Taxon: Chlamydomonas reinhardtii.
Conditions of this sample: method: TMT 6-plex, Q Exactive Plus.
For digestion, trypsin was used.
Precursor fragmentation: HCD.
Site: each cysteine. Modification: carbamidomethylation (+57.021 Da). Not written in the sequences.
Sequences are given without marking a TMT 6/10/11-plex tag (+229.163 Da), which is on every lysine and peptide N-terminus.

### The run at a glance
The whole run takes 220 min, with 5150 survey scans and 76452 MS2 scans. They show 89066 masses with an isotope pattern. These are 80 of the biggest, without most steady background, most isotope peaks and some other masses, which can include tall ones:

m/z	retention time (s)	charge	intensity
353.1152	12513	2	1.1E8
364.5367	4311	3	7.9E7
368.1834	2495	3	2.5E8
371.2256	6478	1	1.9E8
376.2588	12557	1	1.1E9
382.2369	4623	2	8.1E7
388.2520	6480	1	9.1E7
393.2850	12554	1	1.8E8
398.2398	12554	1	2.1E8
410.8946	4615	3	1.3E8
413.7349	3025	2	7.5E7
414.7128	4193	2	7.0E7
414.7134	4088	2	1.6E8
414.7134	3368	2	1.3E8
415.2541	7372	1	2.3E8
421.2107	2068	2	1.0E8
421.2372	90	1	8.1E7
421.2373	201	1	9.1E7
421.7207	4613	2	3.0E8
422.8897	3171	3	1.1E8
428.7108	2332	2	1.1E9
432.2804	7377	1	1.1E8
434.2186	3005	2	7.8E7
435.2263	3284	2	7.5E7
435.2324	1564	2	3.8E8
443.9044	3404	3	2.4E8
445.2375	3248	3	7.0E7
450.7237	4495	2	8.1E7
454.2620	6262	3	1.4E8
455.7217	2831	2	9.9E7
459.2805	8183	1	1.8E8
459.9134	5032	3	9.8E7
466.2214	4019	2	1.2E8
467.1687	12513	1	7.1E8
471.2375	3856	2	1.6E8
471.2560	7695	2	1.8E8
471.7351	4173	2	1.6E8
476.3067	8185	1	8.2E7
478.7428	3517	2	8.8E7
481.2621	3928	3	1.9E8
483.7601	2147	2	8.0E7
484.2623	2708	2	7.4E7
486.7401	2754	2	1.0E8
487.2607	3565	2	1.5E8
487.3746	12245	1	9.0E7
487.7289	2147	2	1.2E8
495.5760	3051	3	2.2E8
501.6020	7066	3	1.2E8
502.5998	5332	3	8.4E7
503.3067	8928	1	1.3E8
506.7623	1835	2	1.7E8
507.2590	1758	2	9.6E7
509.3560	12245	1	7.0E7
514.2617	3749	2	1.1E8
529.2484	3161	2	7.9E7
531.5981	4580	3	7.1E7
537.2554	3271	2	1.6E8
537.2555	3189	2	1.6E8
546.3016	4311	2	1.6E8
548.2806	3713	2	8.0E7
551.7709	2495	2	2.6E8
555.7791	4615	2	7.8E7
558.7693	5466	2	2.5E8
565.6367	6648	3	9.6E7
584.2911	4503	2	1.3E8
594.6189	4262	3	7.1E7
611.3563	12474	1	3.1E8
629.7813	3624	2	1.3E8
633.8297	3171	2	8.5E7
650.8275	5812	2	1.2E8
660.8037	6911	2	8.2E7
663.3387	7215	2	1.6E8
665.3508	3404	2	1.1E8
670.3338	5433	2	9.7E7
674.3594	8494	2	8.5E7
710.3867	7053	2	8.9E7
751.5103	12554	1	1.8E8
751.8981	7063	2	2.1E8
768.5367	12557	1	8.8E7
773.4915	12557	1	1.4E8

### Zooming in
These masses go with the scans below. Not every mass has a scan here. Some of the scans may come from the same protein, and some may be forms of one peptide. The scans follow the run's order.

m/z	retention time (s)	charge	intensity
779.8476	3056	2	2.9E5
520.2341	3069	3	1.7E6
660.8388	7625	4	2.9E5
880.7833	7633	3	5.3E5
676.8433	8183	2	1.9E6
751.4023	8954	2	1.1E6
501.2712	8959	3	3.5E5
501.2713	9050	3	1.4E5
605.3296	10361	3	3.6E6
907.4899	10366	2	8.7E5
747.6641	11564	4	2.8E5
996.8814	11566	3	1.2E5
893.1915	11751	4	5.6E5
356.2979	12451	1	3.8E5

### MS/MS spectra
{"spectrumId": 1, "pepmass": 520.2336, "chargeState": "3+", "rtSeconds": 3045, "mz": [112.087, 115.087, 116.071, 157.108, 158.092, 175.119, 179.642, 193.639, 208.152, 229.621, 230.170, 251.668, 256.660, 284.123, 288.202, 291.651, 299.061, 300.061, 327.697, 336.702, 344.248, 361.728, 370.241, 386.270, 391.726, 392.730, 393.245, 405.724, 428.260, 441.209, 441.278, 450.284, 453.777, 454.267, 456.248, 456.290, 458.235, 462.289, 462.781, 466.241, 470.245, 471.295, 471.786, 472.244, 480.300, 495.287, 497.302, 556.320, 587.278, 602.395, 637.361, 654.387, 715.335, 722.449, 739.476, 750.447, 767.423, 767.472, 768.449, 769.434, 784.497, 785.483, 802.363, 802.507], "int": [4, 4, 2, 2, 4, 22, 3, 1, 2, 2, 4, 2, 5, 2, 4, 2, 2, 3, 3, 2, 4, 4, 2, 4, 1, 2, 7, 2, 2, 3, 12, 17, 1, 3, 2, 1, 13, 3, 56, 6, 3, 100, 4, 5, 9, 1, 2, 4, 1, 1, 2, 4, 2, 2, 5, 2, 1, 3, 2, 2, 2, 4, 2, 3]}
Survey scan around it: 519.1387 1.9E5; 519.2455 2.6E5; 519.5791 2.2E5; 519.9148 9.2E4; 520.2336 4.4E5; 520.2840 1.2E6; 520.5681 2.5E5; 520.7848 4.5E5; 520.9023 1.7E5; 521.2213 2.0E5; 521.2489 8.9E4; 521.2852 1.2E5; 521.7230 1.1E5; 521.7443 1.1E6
Hits:
#1 RGS[Phospho]M[Oxidation]SGAEPGER [98%]
Fragment annotation:
ion	m/z
y1	175.119
y4	458.235
y4 2+	229.621
y5	587.278
y7	715.335
y8	802.363
b1	386.270
b1 2+	193.639
y1-H2O	157.108
y1-NH3	158.092
y4-NH3	441.209
b3-H3PO4 2+	256.660
R-NH3 immonium	112.087
tag ion	230.170

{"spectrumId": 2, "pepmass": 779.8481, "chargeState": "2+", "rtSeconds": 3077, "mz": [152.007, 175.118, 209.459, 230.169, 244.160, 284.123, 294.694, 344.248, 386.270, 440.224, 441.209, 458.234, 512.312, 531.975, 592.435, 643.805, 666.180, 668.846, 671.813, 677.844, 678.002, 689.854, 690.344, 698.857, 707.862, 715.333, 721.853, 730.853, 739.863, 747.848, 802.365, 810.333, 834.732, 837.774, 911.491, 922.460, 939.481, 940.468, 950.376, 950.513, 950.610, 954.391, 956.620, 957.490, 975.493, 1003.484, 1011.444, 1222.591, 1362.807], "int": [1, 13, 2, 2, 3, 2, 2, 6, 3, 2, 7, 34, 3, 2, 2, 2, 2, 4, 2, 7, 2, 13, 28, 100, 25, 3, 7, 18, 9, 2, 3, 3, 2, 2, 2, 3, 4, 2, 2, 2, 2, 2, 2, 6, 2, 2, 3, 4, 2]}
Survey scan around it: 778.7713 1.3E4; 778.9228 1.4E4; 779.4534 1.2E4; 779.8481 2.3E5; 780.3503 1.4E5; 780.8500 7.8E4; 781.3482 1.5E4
Same neutral mass as scan 1, at another charge. The peaks in common include scan 1's b1, y1, y4, y7 and y8.
Hits:
#1 RGS[Phospho]M[Oxidation]SGAEPGER [95%]
Fragment annotation:
ion	m/z
y1	175.118
y4	458.234
y7	715.333
y8	802.365
b1	386.270
y4-H2O	440.224
y4-NH3	441.209
b3-H3PO4	512.312
b8-H3PO4	1003.484
b11-H3PO4 2+	643.805
precursor-H3PO4 2+	730.853
precursor-CH4SO 2+	747.848
EPG internal	284.123
tag ion	230.169

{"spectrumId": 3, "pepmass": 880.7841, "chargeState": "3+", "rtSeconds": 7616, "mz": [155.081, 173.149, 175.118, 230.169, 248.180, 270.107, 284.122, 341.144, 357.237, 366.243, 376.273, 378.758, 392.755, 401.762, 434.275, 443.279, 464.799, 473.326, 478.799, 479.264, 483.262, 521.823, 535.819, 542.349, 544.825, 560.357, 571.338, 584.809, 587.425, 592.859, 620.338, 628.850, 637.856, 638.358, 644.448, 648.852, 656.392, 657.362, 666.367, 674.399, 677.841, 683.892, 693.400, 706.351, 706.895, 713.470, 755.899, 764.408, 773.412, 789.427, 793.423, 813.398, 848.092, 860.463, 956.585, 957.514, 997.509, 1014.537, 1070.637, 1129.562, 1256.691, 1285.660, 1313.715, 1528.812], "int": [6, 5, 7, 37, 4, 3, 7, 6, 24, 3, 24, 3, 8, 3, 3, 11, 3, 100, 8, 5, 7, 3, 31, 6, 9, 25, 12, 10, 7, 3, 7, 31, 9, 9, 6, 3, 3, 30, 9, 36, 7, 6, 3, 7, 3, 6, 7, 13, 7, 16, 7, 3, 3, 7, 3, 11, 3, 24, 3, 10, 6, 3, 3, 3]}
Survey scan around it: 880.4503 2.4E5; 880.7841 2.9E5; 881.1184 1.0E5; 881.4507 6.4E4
Hits:
#1 KGS[Phospho]ATANADGVDGPADNSPK via the M+1 peak [90%]
#2 KGSAT[Phospho]ANADGVDGPADNSPK via the M+1 peak [10%]
Localization is not certain.
Fragment annotation, taking the likeliest candidate:
ion	m/z
y1	376.273
y2	473.326
y3	560.357
y4	674.399
y5	789.427
y6	860.463
y7	957.514
y7 2+	479.264
y8	1014.537
y9	1129.562
y11	1285.660
b1	587.425
b2	644.448
b7 2+	584.809
b9 2+	677.841
b10 2+	706.351
b12 2+	813.398
y3-H2O	542.349
y4-H2O	656.392
y8-NH3	997.509
b3-H3PO4	713.470
b3-H2O	793.423
b3-H3PO4 2+	357.237
b4-H3PO4 2+	392.755
b5-H3PO4 2+	443.279
b5-H2O 2+	483.262
b6-H3PO4	956.585
b6-H3PO4 2+	478.799
b7-H3PO4	1070.637
b7-H3PO4 2+	535.819
b8-H3PO4 2+	571.338
b9-H3PO4	1256.691
b9-H3PO4 2+	628.850
b10-H3PO4	1313.715
b10-H3PO4 2+	657.362
b11-H3PO4 2+	706.895
b12-H3PO4 2+	764.408
GP internal	155.081
DGP internal	270.107
PAD internal	284.122
DGPA internal	341.144
tag ion	230.169

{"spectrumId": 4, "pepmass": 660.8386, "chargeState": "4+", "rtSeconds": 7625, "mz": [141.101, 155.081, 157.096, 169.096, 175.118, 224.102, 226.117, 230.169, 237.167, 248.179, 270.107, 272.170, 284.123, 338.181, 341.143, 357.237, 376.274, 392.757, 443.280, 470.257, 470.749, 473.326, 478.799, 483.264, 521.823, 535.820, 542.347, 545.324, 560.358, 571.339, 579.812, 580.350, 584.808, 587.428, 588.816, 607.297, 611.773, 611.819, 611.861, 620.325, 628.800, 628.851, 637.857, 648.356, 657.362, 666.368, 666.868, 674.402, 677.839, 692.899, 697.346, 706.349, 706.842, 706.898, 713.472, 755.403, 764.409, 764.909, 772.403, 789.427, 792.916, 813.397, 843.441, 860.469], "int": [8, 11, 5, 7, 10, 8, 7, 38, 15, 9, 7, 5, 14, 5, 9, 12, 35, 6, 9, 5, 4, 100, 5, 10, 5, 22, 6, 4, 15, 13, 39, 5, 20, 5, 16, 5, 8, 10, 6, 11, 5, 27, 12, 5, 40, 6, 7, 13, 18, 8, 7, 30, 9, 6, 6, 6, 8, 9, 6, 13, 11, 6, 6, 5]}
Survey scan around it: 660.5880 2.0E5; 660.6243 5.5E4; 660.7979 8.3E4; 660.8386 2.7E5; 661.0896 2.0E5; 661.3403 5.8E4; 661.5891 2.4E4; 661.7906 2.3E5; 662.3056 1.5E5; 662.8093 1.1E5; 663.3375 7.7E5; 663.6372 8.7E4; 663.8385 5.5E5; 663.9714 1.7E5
Hits:
#1 KGS[Phospho]ATANADGVDGPADNSPK via the M+1 peak [98%]
Fragment annotation:
ion	m/z
y1	376.274
y2	473.326
y2 2+	237.167
y3	560.358
y4	674.402
y5	789.427
y6	860.469
b1	587.428
b7 2+	584.808
b8 2+	620.325
b9 2+	677.839
b10 2+	706.349
b12 2+	813.397
y3-H2O	542.347
y3-NH3 2+	272.170
y5-NH3	772.403
y6-NH3	843.441
y7-H2O 2+	470.257
y7-NH3 2+	470.749
b3-H3PO4	713.472
b3-H3PO4 2+	357.237
b4-H3PO4 2+	392.757
b5-H3PO4 2+	443.280
b5-H2O 2+	483.264
b6-H3PO4 2+	478.799
b7-H3PO4 2+	535.820
b8-H3PO4 2+	571.339
b8-NH3 2+	611.819
b9-H3PO4 2+	628.851
b10-H3PO4 2+	657.362
b10-H2O 2+	697.346
b11-H3PO4 2+	706.898
b12-H3PO4 2+	764.409
b13-H3PO4 2+	792.916
PA-CO internal	141.101
GP internal	155.081
GV internal	157.096
PA internal	169.096
GPA internal	226.117
DGP internal	270.107
PAD internal	284.123
DGPA internal	341.143
tag ion	230.169
b12-H3PO4 2+ M+1	764.909

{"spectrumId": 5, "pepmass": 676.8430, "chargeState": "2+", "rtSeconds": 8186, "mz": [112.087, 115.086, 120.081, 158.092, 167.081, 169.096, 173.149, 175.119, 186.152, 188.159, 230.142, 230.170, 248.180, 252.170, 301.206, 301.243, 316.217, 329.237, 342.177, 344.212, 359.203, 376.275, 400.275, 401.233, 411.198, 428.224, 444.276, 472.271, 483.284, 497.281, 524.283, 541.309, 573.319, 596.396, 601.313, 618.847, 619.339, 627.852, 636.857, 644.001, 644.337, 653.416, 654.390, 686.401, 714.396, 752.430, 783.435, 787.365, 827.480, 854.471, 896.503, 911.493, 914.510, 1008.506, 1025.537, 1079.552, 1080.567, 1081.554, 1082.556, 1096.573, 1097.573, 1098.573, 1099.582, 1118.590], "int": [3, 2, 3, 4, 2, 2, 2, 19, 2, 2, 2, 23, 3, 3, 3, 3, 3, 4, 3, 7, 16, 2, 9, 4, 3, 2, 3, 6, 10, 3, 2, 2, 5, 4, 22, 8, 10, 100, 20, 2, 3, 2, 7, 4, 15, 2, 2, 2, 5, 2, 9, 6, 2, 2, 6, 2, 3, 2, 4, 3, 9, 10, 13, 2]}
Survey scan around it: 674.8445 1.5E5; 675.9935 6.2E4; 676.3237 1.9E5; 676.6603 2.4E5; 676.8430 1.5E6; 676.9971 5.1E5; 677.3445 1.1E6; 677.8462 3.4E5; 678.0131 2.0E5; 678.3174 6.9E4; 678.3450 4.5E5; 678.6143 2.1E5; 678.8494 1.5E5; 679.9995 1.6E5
Hits:
#1 NGAELLS[Phospho]PSR [99%]
Fragment annotation:
ion	m/z
y1	175.119
y3	359.203
b1	344.212
b2	401.233
b3	472.271
b4	601.313
b5	714.396
b6	827.480
y1-NH3	158.092
y3-NH3	342.177
y4-H3PO4	428.224
y5-H3PO4	541.309
y6-H3PO4	654.390
y7-H3PO4	783.435
y8-H3PO4	854.471
y9-H3PO4	911.493
b7-H3PO4	896.503
a1	316.217
a3	444.276
a4	573.319
a5	686.401
precursor-H3PO4 2+	627.852
R-NH3 immonium	112.087
tag ion	230.170

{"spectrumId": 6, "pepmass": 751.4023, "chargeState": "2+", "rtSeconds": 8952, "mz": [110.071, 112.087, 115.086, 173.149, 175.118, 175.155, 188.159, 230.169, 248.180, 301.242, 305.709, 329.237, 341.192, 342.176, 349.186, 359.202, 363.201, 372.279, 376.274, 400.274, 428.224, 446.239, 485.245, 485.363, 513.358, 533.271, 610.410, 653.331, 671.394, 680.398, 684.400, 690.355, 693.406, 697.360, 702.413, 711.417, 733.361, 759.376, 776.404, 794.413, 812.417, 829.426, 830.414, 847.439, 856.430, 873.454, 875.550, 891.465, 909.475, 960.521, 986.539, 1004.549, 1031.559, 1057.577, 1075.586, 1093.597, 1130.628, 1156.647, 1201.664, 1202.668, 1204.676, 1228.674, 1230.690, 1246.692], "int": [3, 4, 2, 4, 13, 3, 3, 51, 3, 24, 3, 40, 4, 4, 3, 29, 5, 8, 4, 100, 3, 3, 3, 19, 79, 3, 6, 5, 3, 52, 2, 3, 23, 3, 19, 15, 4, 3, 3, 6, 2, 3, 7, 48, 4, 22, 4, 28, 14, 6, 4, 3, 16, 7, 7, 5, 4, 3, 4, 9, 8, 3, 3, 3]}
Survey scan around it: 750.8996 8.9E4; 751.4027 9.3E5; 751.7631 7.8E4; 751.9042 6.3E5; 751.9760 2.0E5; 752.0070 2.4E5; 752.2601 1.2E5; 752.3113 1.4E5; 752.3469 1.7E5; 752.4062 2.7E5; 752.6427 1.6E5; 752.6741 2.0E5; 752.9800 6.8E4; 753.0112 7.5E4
Hits:
#1 VALPPPATS[Phospho]PSR [90%]
#2 VALPPPAT[Phospho]SPSR [10%]
Localization is not certain.
Fragment annotation, taking the likeliest candidate:
ion	m/z
y1	175.118
y3	359.202
b1	329.237
b2	400.274
b3	513.358
b4	610.410
b7	875.550
y3-H2O	341.192
y3-NH3	342.176
y4-H3PO4	428.224
y7-H3PO4	697.360
y7-H3PO4 2+	349.186
y8-H3PO4	794.413
y9-H3PO4	891.465
y9-H3PO4 2+	446.239
y10-H3PO4	1004.549
y11-H3PO4	1075.586
a1	301.242
a2	372.279
a3	485.363
precursor-H3PO4 2+	702.413
PPPA internal	363.201
R-NH3 immonium	112.087
tag ion	230.169

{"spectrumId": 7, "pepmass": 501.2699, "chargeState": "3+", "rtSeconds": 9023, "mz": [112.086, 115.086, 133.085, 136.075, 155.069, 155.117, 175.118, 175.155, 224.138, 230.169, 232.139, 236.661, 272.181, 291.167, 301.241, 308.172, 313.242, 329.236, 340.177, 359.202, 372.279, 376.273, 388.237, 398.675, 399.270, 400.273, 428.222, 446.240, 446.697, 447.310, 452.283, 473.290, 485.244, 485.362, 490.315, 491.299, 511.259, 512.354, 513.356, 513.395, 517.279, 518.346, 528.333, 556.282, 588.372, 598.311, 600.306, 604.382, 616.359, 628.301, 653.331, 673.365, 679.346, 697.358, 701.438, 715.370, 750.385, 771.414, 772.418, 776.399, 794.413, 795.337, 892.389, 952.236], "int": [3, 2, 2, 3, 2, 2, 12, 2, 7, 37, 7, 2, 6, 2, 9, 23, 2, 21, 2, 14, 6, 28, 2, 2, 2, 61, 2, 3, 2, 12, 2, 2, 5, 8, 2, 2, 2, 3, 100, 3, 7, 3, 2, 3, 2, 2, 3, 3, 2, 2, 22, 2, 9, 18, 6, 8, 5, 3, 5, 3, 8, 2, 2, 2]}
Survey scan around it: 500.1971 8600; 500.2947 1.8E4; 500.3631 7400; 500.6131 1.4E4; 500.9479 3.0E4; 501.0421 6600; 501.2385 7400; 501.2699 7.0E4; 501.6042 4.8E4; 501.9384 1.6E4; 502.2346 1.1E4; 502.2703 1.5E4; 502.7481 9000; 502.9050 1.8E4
The same neutral mass as scan 6, at another charge. The peaks in common include that scan's b1, b2, b3, y1 and y3.
Hits:
#1 VALPPPATS[Phospho]PSR [85%]
#2 VALPPPAT[Phospho]SPSR [10%]
Localization is not certain.
Fragment annotation, taking the likeliest candidate:
ion	m/z
y1	175.118
y3	359.202
y7	795.337
y8	892.389
y8 2+	446.697
b1	329.236
b2	400.273
b3	513.356
y4-H3PO4	428.222
y6-H3PO4	600.306
y7-H3PO4	697.358
y8-H3PO4	794.413
a1	301.241
a2	372.279
a3	485.362
R-NH3 immonium	112.086
tag ion	230.169

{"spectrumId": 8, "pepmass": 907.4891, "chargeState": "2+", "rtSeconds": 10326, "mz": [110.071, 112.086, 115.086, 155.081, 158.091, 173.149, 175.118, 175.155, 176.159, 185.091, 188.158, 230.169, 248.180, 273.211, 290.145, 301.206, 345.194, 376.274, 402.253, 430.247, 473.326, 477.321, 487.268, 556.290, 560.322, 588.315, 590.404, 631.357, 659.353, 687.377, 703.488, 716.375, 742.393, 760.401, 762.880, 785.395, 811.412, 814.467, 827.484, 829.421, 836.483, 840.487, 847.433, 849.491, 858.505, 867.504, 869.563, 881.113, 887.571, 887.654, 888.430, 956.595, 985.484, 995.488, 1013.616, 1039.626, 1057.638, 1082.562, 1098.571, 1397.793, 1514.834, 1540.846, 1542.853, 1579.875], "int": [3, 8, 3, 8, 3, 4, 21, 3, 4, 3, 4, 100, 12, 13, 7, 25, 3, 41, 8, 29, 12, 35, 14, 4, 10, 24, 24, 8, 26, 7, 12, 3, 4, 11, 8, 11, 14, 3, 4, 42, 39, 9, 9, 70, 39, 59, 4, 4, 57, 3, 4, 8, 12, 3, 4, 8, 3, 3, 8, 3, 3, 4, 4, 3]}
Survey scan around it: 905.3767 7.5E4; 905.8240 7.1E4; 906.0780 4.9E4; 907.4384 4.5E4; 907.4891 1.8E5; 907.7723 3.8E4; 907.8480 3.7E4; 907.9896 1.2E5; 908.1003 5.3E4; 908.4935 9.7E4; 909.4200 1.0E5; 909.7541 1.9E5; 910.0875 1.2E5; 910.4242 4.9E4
Hits:
#1 AEGTATS[Phospho]PSLLTK [98%]
Fragment annotation:
ion	m/z
y1	376.274
y2	477.321
y3	590.404
y4	703.488
y6	887.571
b1	301.206
b2	430.247
b3	487.268
b4	588.315
b5	659.353
b6	760.401
y6-H2O	869.563
y7-H3PO4	956.595
y8-H3PO4	1057.638
b6-H2O	742.393
b7-H3PO4	829.421
a1	273.211
a2	402.253
a4	560.322
a5	631.357
PS internal	185.091
tag ion	230.169

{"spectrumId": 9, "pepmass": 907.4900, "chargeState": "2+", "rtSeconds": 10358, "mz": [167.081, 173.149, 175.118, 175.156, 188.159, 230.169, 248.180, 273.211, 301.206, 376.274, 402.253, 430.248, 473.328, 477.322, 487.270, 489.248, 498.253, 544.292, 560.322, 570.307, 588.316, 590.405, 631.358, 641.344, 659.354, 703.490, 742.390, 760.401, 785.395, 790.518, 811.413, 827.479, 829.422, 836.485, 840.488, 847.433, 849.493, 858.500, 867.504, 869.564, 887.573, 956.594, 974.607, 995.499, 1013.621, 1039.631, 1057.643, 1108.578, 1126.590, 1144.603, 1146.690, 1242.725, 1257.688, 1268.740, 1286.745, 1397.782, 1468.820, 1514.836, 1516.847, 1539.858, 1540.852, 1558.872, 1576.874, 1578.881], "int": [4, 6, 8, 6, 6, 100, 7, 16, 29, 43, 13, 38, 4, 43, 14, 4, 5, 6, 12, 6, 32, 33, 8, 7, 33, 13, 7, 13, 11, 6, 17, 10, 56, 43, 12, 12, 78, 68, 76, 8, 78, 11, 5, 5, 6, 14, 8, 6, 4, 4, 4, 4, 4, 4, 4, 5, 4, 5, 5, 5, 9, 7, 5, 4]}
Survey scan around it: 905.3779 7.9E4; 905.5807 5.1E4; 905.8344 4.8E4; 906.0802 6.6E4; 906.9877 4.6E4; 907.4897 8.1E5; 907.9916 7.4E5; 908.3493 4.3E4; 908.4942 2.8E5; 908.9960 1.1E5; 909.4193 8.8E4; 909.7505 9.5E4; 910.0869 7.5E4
The same precursor as scan 8. Shared peaks include that scan's b4, b5, b6, y1, y2, y3, y4 and y6.
Hits:
#1 AEGTATS[Phospho]PSLLTK [95%]
Fragment annotation:
ion	m/z
y1	376.274
y2	477.322
y3	590.405
y4	703.490
y5	790.518
y6	887.573
b1	301.206
b2	430.248
b3	487.270
b4	588.316
b5	659.354
b6	760.401
y6-H2O	869.564
y7-H3PO4	956.594
y8-H3PO4	1057.643
y11-H3PO4	1286.745
b4-H2O	570.307
b5-H2O	641.344
b6-H2O	742.390
b7-H3PO4	829.422
b10-H3PO4	1126.590
a1	273.211
a2	402.253
a4	560.322
a5	631.358
precursor-H3PO4 2+	858.500
tag ion	230.169

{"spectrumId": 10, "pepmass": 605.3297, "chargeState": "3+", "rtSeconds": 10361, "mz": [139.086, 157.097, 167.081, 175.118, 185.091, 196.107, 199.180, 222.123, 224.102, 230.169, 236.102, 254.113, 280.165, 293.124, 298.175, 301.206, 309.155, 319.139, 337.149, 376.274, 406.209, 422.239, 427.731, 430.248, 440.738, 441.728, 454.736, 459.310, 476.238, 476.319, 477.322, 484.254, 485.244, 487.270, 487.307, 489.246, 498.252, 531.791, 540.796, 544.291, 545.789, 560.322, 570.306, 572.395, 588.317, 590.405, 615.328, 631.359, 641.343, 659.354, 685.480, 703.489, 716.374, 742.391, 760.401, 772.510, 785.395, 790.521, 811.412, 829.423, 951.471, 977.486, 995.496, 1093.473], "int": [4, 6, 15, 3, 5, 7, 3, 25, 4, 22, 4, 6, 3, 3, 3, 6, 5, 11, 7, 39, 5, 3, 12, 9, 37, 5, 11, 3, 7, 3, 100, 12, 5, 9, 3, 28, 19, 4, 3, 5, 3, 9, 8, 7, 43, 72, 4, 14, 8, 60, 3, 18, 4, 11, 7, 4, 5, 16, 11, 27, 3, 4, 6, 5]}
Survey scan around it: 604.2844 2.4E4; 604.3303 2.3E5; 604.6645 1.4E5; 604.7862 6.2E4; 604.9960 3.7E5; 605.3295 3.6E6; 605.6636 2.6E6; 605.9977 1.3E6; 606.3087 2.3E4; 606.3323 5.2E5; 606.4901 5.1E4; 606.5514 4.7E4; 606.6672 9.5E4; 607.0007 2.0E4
The same neutral mass as scan 9, in a different charge state and at about the same time. Shared peaks include scan 9's b4, b5, b6, y1, y2, y3, y4 and y5.
Hits:
#1 AEGTATS[Phospho]PSLLTK [98%]
Fragment annotation:
ion	m/z
y1	376.274
y2	477.322
y3	590.405
y4	703.489
y5	790.521
b1	301.206
b2	430.248
b3	487.270
b4	588.317
b5	659.354
b6	760.401
y2-H2O	459.310
y3-H2O	572.395
y4-H2O	685.480
y5-H2O	772.510
b4-H2O	570.306
b5-H2O	641.343
b6-H2O	742.391
b7-H3PO4	829.423
b9-H2O	1093.473
a4	560.322
a5	631.359
PS-CO internal	157.097
PS-H2O internal	167.081
PS internal	185.091
PSL-H2O internal	280.165
PSL internal	298.175
tag ion	230.169

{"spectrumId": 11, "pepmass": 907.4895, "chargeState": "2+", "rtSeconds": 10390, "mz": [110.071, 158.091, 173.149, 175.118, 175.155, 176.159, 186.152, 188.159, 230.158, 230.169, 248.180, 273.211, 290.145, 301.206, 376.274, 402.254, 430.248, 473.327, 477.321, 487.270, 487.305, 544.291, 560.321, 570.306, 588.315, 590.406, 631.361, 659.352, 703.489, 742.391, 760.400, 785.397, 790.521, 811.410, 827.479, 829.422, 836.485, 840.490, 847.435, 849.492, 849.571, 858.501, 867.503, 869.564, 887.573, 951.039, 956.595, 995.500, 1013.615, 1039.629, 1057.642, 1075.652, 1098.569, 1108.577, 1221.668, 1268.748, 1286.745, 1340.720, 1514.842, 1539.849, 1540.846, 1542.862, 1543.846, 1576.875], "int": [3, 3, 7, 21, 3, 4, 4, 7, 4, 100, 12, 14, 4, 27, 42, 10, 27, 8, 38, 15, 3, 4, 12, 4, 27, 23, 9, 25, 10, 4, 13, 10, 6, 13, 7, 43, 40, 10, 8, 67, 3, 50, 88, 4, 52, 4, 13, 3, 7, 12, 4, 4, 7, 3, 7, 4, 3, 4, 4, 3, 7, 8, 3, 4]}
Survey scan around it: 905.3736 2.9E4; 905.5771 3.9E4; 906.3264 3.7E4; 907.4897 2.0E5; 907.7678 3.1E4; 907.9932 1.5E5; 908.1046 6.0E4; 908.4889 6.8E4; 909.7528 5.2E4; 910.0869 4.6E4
The same precursor as scan 8. Recurring here: scan 8's b4, b5, b6, y1, y2, y3, y4 and y6.
Hits:
#1 AEGTATS[Phospho]PSLLTK [99%]
Fragment annotation:
ion	m/z
y1	376.274
y2	477.321
y3	590.406
y4	703.489
y5	790.521
y6	887.573
b1	301.206
b2	430.248
b3	487.270
b4	588.315
b5	659.352
b6	760.400
y6-H2O	869.564
y7-H3PO4	956.595
y8-H3PO4	1057.642
y11-H3PO4	1286.745
b4-H2O	570.306
b6-H2O	742.391
b7-H3PO4	829.422
b12-H3PO4	1340.720
a1	273.211
a2	402.254
a4	560.321
a5	631.361
precursor-H3PO4 2+	858.501
tag ion	230.169

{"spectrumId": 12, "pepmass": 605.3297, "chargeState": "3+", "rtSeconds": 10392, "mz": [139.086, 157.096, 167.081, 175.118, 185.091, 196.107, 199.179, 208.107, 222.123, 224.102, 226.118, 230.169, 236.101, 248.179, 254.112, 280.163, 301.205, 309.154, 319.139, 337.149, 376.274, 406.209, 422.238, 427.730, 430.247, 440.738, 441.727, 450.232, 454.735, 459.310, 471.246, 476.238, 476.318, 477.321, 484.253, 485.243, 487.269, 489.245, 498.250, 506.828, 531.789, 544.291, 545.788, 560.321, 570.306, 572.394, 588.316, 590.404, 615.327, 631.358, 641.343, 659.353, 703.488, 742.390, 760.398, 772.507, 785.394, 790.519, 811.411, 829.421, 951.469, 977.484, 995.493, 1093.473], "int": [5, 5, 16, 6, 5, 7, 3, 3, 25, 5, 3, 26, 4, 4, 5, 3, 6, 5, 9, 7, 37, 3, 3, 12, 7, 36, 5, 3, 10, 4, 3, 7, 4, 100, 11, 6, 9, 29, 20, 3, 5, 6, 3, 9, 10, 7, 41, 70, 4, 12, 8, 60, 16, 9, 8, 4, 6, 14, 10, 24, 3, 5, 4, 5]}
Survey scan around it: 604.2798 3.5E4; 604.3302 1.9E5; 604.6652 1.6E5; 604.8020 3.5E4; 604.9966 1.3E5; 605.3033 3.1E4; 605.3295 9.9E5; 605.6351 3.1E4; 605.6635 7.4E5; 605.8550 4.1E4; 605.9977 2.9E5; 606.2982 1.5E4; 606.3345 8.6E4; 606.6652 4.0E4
Same precursor as scan 10. Shared peaks include scan 10's b4, b5, b6, y1, y2, y3, y4 and y5.
Hits:
#1 AEGTATS[Phospho]PSLLTK [98%]
Fragment annotation:
ion	m/z
y1	376.274
y2	477.321
y3	590.404
y4	703.488
y5	790.519
b1	301.205
b2	430.247
b3	487.269
b4	588.316
b5	659.353
b6	760.398
y2-H2O	459.310
y3-H2O	572.394
y5-H2O	772.507
b4-H2O	570.306
b5-H2O	641.343
b6-H2O	742.390
b7-H3PO4	829.421
b9-H2O	1093.473
a4	560.321
a5	631.358
PS-CO internal	157.096
PS-H2O internal	167.081
PS internal	185.091
tag ion	230.169

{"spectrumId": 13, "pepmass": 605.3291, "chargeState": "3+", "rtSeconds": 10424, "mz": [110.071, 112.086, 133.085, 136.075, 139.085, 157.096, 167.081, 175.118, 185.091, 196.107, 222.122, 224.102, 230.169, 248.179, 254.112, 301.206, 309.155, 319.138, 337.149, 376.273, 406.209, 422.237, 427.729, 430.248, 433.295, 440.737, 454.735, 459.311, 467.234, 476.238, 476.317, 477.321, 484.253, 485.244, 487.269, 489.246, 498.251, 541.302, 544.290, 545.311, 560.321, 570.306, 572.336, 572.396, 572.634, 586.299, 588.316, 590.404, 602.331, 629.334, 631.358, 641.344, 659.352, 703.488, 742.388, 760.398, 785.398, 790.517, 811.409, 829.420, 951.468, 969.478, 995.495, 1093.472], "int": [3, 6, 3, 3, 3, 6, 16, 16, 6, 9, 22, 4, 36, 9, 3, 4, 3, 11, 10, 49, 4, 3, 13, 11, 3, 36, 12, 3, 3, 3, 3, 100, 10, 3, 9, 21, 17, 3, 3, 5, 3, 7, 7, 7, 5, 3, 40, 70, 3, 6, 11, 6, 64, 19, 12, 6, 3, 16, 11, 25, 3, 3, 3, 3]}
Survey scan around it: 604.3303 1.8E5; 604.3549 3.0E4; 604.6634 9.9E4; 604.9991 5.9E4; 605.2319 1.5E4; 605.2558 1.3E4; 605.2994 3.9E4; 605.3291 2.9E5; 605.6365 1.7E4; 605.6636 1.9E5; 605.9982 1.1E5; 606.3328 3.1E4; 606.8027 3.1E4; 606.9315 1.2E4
The same neutral mass as scan 9, in a different charge state. Recurring here: scan 9's b4, b5, b6, y1, y2, y3, y4 and y5.
Hits:
#1 AEGTATS[Phospho]PSLLTK [98%]
Fragment annotation:
ion	m/z
y1	376.273
y2	477.321
y3	590.404
y4	703.488
y5	790.517
b1	301.206
b2	430.248
b3	487.269
b4	588.316
b5	659.352
b6	760.398
y2-H2O	459.311
y3-H2O	572.396
b4-H2O	570.306
b5-H2O	641.344
b6-H2O	742.388
b7-H3PO4	829.420
b9-H2O	1093.472
a4	560.321
a5	631.358
PS-CO internal	157.096
PS-H2O internal	167.081
PS internal	185.091
tag ion	230.169

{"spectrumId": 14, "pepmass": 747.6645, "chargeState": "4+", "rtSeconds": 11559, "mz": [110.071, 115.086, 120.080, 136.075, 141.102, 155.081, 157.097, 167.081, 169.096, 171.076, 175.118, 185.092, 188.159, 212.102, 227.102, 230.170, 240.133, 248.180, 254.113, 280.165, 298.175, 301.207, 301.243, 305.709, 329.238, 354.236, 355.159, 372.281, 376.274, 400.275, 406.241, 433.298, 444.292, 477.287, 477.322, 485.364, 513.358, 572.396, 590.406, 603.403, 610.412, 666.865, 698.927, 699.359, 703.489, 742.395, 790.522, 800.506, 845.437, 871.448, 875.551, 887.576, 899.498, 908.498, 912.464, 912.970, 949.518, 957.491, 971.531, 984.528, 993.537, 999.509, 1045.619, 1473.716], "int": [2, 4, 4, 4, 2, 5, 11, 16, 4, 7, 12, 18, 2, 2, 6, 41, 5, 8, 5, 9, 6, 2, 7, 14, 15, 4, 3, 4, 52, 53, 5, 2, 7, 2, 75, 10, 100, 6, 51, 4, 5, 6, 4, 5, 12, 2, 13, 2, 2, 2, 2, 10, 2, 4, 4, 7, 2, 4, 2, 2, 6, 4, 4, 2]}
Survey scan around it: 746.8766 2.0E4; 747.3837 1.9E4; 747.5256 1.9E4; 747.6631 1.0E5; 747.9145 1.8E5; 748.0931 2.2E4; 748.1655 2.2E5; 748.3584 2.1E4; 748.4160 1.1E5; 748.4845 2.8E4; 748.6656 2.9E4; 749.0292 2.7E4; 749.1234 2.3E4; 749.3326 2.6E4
Compared with scan 10, the neutral mass is about 1173.66 Da heavier. The peaks in common include scan 10's y1, y2, y3, y4 and y5.
Hits:
#1 VALPPPATS[Phospho]PSRAEGTATSPSLLTK [65%]
#2 VALPPPAT[Phospho]SPSRAEGTATSPSLLTK [15%]
#3 VALPPPATSPS[Phospho]RAEGTATSPSLLTK [10%]
#4 VALPPPATSPSRAEGTATS[Phospho]PSLLTK [5%]
Localization is not certain.
Fragment annotation, taking the likeliest candidate:
ion	m/z
y1	376.274
y2	477.322
y3	590.406
y4	703.489
y5	790.522
y6	887.576
y6 2+	444.292
b1	329.238
b2	400.275
b3	513.358
b4	610.412
b7	875.551
b12 2+	742.395
y3-H2O	572.396
b9-H3PO4	1045.619
b16-H2O 2+	912.464
a1	301.243
a2	372.281
a3	485.364
PA-CO internal	141.102
PS-CO internal	157.097
PS-H2O internal	167.081
PA internal	169.096
PS internal	185.092
PSL-H2O internal	280.165
PSL internal	298.175
tag ion	230.170
b16-H2O 2+ M+1	912.970

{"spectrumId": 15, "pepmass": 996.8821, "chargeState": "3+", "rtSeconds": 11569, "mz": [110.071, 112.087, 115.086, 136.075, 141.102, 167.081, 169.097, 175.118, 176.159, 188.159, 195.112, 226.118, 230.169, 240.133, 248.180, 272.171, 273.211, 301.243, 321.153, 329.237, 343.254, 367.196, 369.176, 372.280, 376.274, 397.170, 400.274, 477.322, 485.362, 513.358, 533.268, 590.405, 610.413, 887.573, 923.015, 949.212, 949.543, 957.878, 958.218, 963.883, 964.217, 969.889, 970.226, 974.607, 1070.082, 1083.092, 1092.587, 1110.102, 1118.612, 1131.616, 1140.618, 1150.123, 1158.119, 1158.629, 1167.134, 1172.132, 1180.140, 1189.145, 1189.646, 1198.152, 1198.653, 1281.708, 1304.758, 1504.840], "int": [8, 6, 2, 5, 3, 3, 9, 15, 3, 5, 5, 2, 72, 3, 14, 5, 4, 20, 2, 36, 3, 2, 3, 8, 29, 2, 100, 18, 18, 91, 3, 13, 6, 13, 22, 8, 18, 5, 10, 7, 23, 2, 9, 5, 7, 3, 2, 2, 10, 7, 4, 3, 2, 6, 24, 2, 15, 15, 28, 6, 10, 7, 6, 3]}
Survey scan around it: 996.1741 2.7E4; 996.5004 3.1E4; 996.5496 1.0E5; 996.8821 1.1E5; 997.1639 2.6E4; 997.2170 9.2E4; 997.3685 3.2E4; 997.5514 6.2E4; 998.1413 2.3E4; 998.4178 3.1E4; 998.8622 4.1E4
Hits:
#1 VALPPPATS[Phospho]PSRAEGTATSPSLLTK via the M+1 peak [80%]
#2 VALPPPAT[Phospho]SPSRAEGTATSPSLLTK via the M+1 peak [15%]
Localization is not certain.
Fragment annotation, taking the likeliest candidate:
ion	m/z
y1	376.274
y2	477.322
y3	590.405
y6	887.573
y7	974.607
y11	1304.758
y13	1504.840
y16 2+	923.015
b1	329.237
b2	400.274
b3	513.358
b4	610.413
y21-H3PO4 2+	1140.618
y22-H3PO4 2+	1189.145
a1	301.243
a2	372.280
a3	485.362
precursor-H3PO4 3+	963.883
PA-CO internal	141.102
PA internal	169.097
PP internal	195.112
PPAT internal	367.196
R-NH3 immonium	112.087
tag ion	230.169
precursor-H3PO4 3+ M+1	964.217
y22-H3PO4 2+ M+1	1189.646

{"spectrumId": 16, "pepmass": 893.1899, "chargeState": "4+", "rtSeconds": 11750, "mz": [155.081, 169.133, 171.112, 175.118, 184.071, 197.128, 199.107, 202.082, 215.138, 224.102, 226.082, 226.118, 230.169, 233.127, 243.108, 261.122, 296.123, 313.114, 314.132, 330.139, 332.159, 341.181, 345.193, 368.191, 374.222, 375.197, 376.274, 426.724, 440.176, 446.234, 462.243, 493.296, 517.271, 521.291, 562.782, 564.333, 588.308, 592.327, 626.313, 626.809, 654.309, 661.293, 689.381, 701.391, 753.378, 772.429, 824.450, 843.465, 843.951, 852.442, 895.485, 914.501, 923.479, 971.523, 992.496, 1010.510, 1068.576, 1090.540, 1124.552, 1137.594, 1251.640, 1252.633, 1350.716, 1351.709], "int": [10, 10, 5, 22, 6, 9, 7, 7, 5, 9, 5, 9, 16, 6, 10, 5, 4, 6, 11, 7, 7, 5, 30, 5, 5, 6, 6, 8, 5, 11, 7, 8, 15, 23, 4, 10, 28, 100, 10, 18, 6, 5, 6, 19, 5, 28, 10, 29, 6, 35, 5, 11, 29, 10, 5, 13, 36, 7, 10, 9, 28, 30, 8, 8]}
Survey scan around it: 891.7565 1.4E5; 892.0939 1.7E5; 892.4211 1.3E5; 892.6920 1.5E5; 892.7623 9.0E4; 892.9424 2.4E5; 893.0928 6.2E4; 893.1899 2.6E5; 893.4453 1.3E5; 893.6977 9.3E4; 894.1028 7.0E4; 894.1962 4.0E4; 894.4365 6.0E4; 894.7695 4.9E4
Hits:
#1 SGFAPYASNQITPTDSGPVVNS[Phospho]PGAAAIAAAAER via the M+2 peak [98%]
Fragment annotation:
ion	m/z
y1	175.118
y3	375.197
y4	446.234
y5	517.271
y6	588.308
y7	701.391
y8	772.429
y9	843.465
y10	914.501
y11	971.523
y12	1068.576
b2	374.222
b3	521.291
b4	592.327
b5	689.381
b6	852.442
b7	923.479
b8	1010.510
b9	1124.552
y13-H3PO4	1137.594
y14-H3PO4	1251.640
y15-H3PO4	1350.716
b8-H2O	992.496
a3	493.296
a4	564.333
a6	824.450
a7	895.485
GP internal	155.081
PV-CO internal	169.133
TP-CO internal	171.112
SN-H2O internal	184.071
PV internal	197.128
TP internal	199.107
SN internal	202.082
IT internal	215.138
PGA internal	226.118
PY-CO internal	233.127
NQ internal	243.108
PY internal	261.122
PTD-H2O internal	296.123
PTD internal	314.132
SNQ internal	330.139
APY internal	332.159
SGPV internal	341.181
PGAAA internal	368.191
PYASNQ internal	661.293
tag ion	230.169
y14-H3PO4 M+1	1252.633
y15-H3PO4 M+1	1351.709

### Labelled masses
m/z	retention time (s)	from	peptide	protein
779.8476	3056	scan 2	RGS[Phospho]M[Oxidation]SGAEPGER	Ion transport domain-containing protein (A0A2K3E314)
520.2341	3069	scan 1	RGS[Phospho]M[Oxidation]SGAEPGER	Ion transport domain-containing protein (A0A2K3E314)
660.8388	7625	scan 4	KGS[Phospho]ATANADGVDGPADNSPK via the M+1 peak	Ion transport domain-containing protein (A0A2K3E314)
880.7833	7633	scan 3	KGS[Phospho]ATANADGVDGPADNSPK via the M+1 peak (site uncertain)	Ion transport domain-containing protein (A0A2K3E314)
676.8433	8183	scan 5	NGAELLS[Phospho]PSR	Ion transport domain-containing protein (A0A2K3E314)
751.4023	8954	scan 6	VALPPPATS[Phospho]PSR (site uncertain)	Ion transport domain-containing protein (A0A2K3E314)
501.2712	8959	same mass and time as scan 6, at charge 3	VALPPPATS[Phospho]PSR (site uncertain)	Ion transport domain-containing protein (A0A2K3E314)
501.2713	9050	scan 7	VALPPPATS[Phospho]PSR (site uncertain)	Ion transport domain-containing protein (A0A2K3E314)
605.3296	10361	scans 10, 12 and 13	AEGTATS[Phospho]PSLLTK	Ion transport domain-containing protein (A0A2K3E314)
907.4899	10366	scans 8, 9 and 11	AEGTATS[Phospho]PSLLTK	Ion transport domain-containing protein (A0A2K3E314)
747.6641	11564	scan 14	VALPPPATS[Phospho]PSRAEGTATSPSLLTK (site uncertain)	Ion transport domain-containing protein (A0A2K3E314)
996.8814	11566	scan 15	VALPPPATS[Phospho]PSRAEGTATSPSLLTK via the M+1 peak (site uncertain)	Ion transport domain-containing protein (A0A2K3E314)
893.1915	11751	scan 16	SGFAPYASNQITPTDSGPVVNS[Phospho]PGAAAIAAAAER via the M+2 peak	Ion transport domain-containing protein (A0A2K3E314)
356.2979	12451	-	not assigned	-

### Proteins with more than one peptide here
- Scans 1, 2, 3, 4, 5, 6, 7, 8, 9, 10, 11, 12, 13, 14, 15 and 16: 7 peptides of Ion transport domain-containing protein (CHLRE_02g112200v5, A0A2K3E314). These scans cover residues 7-26, 1306-1317, 1403-1427, 1434-1443 and 1514-1547 of its 2986 residues.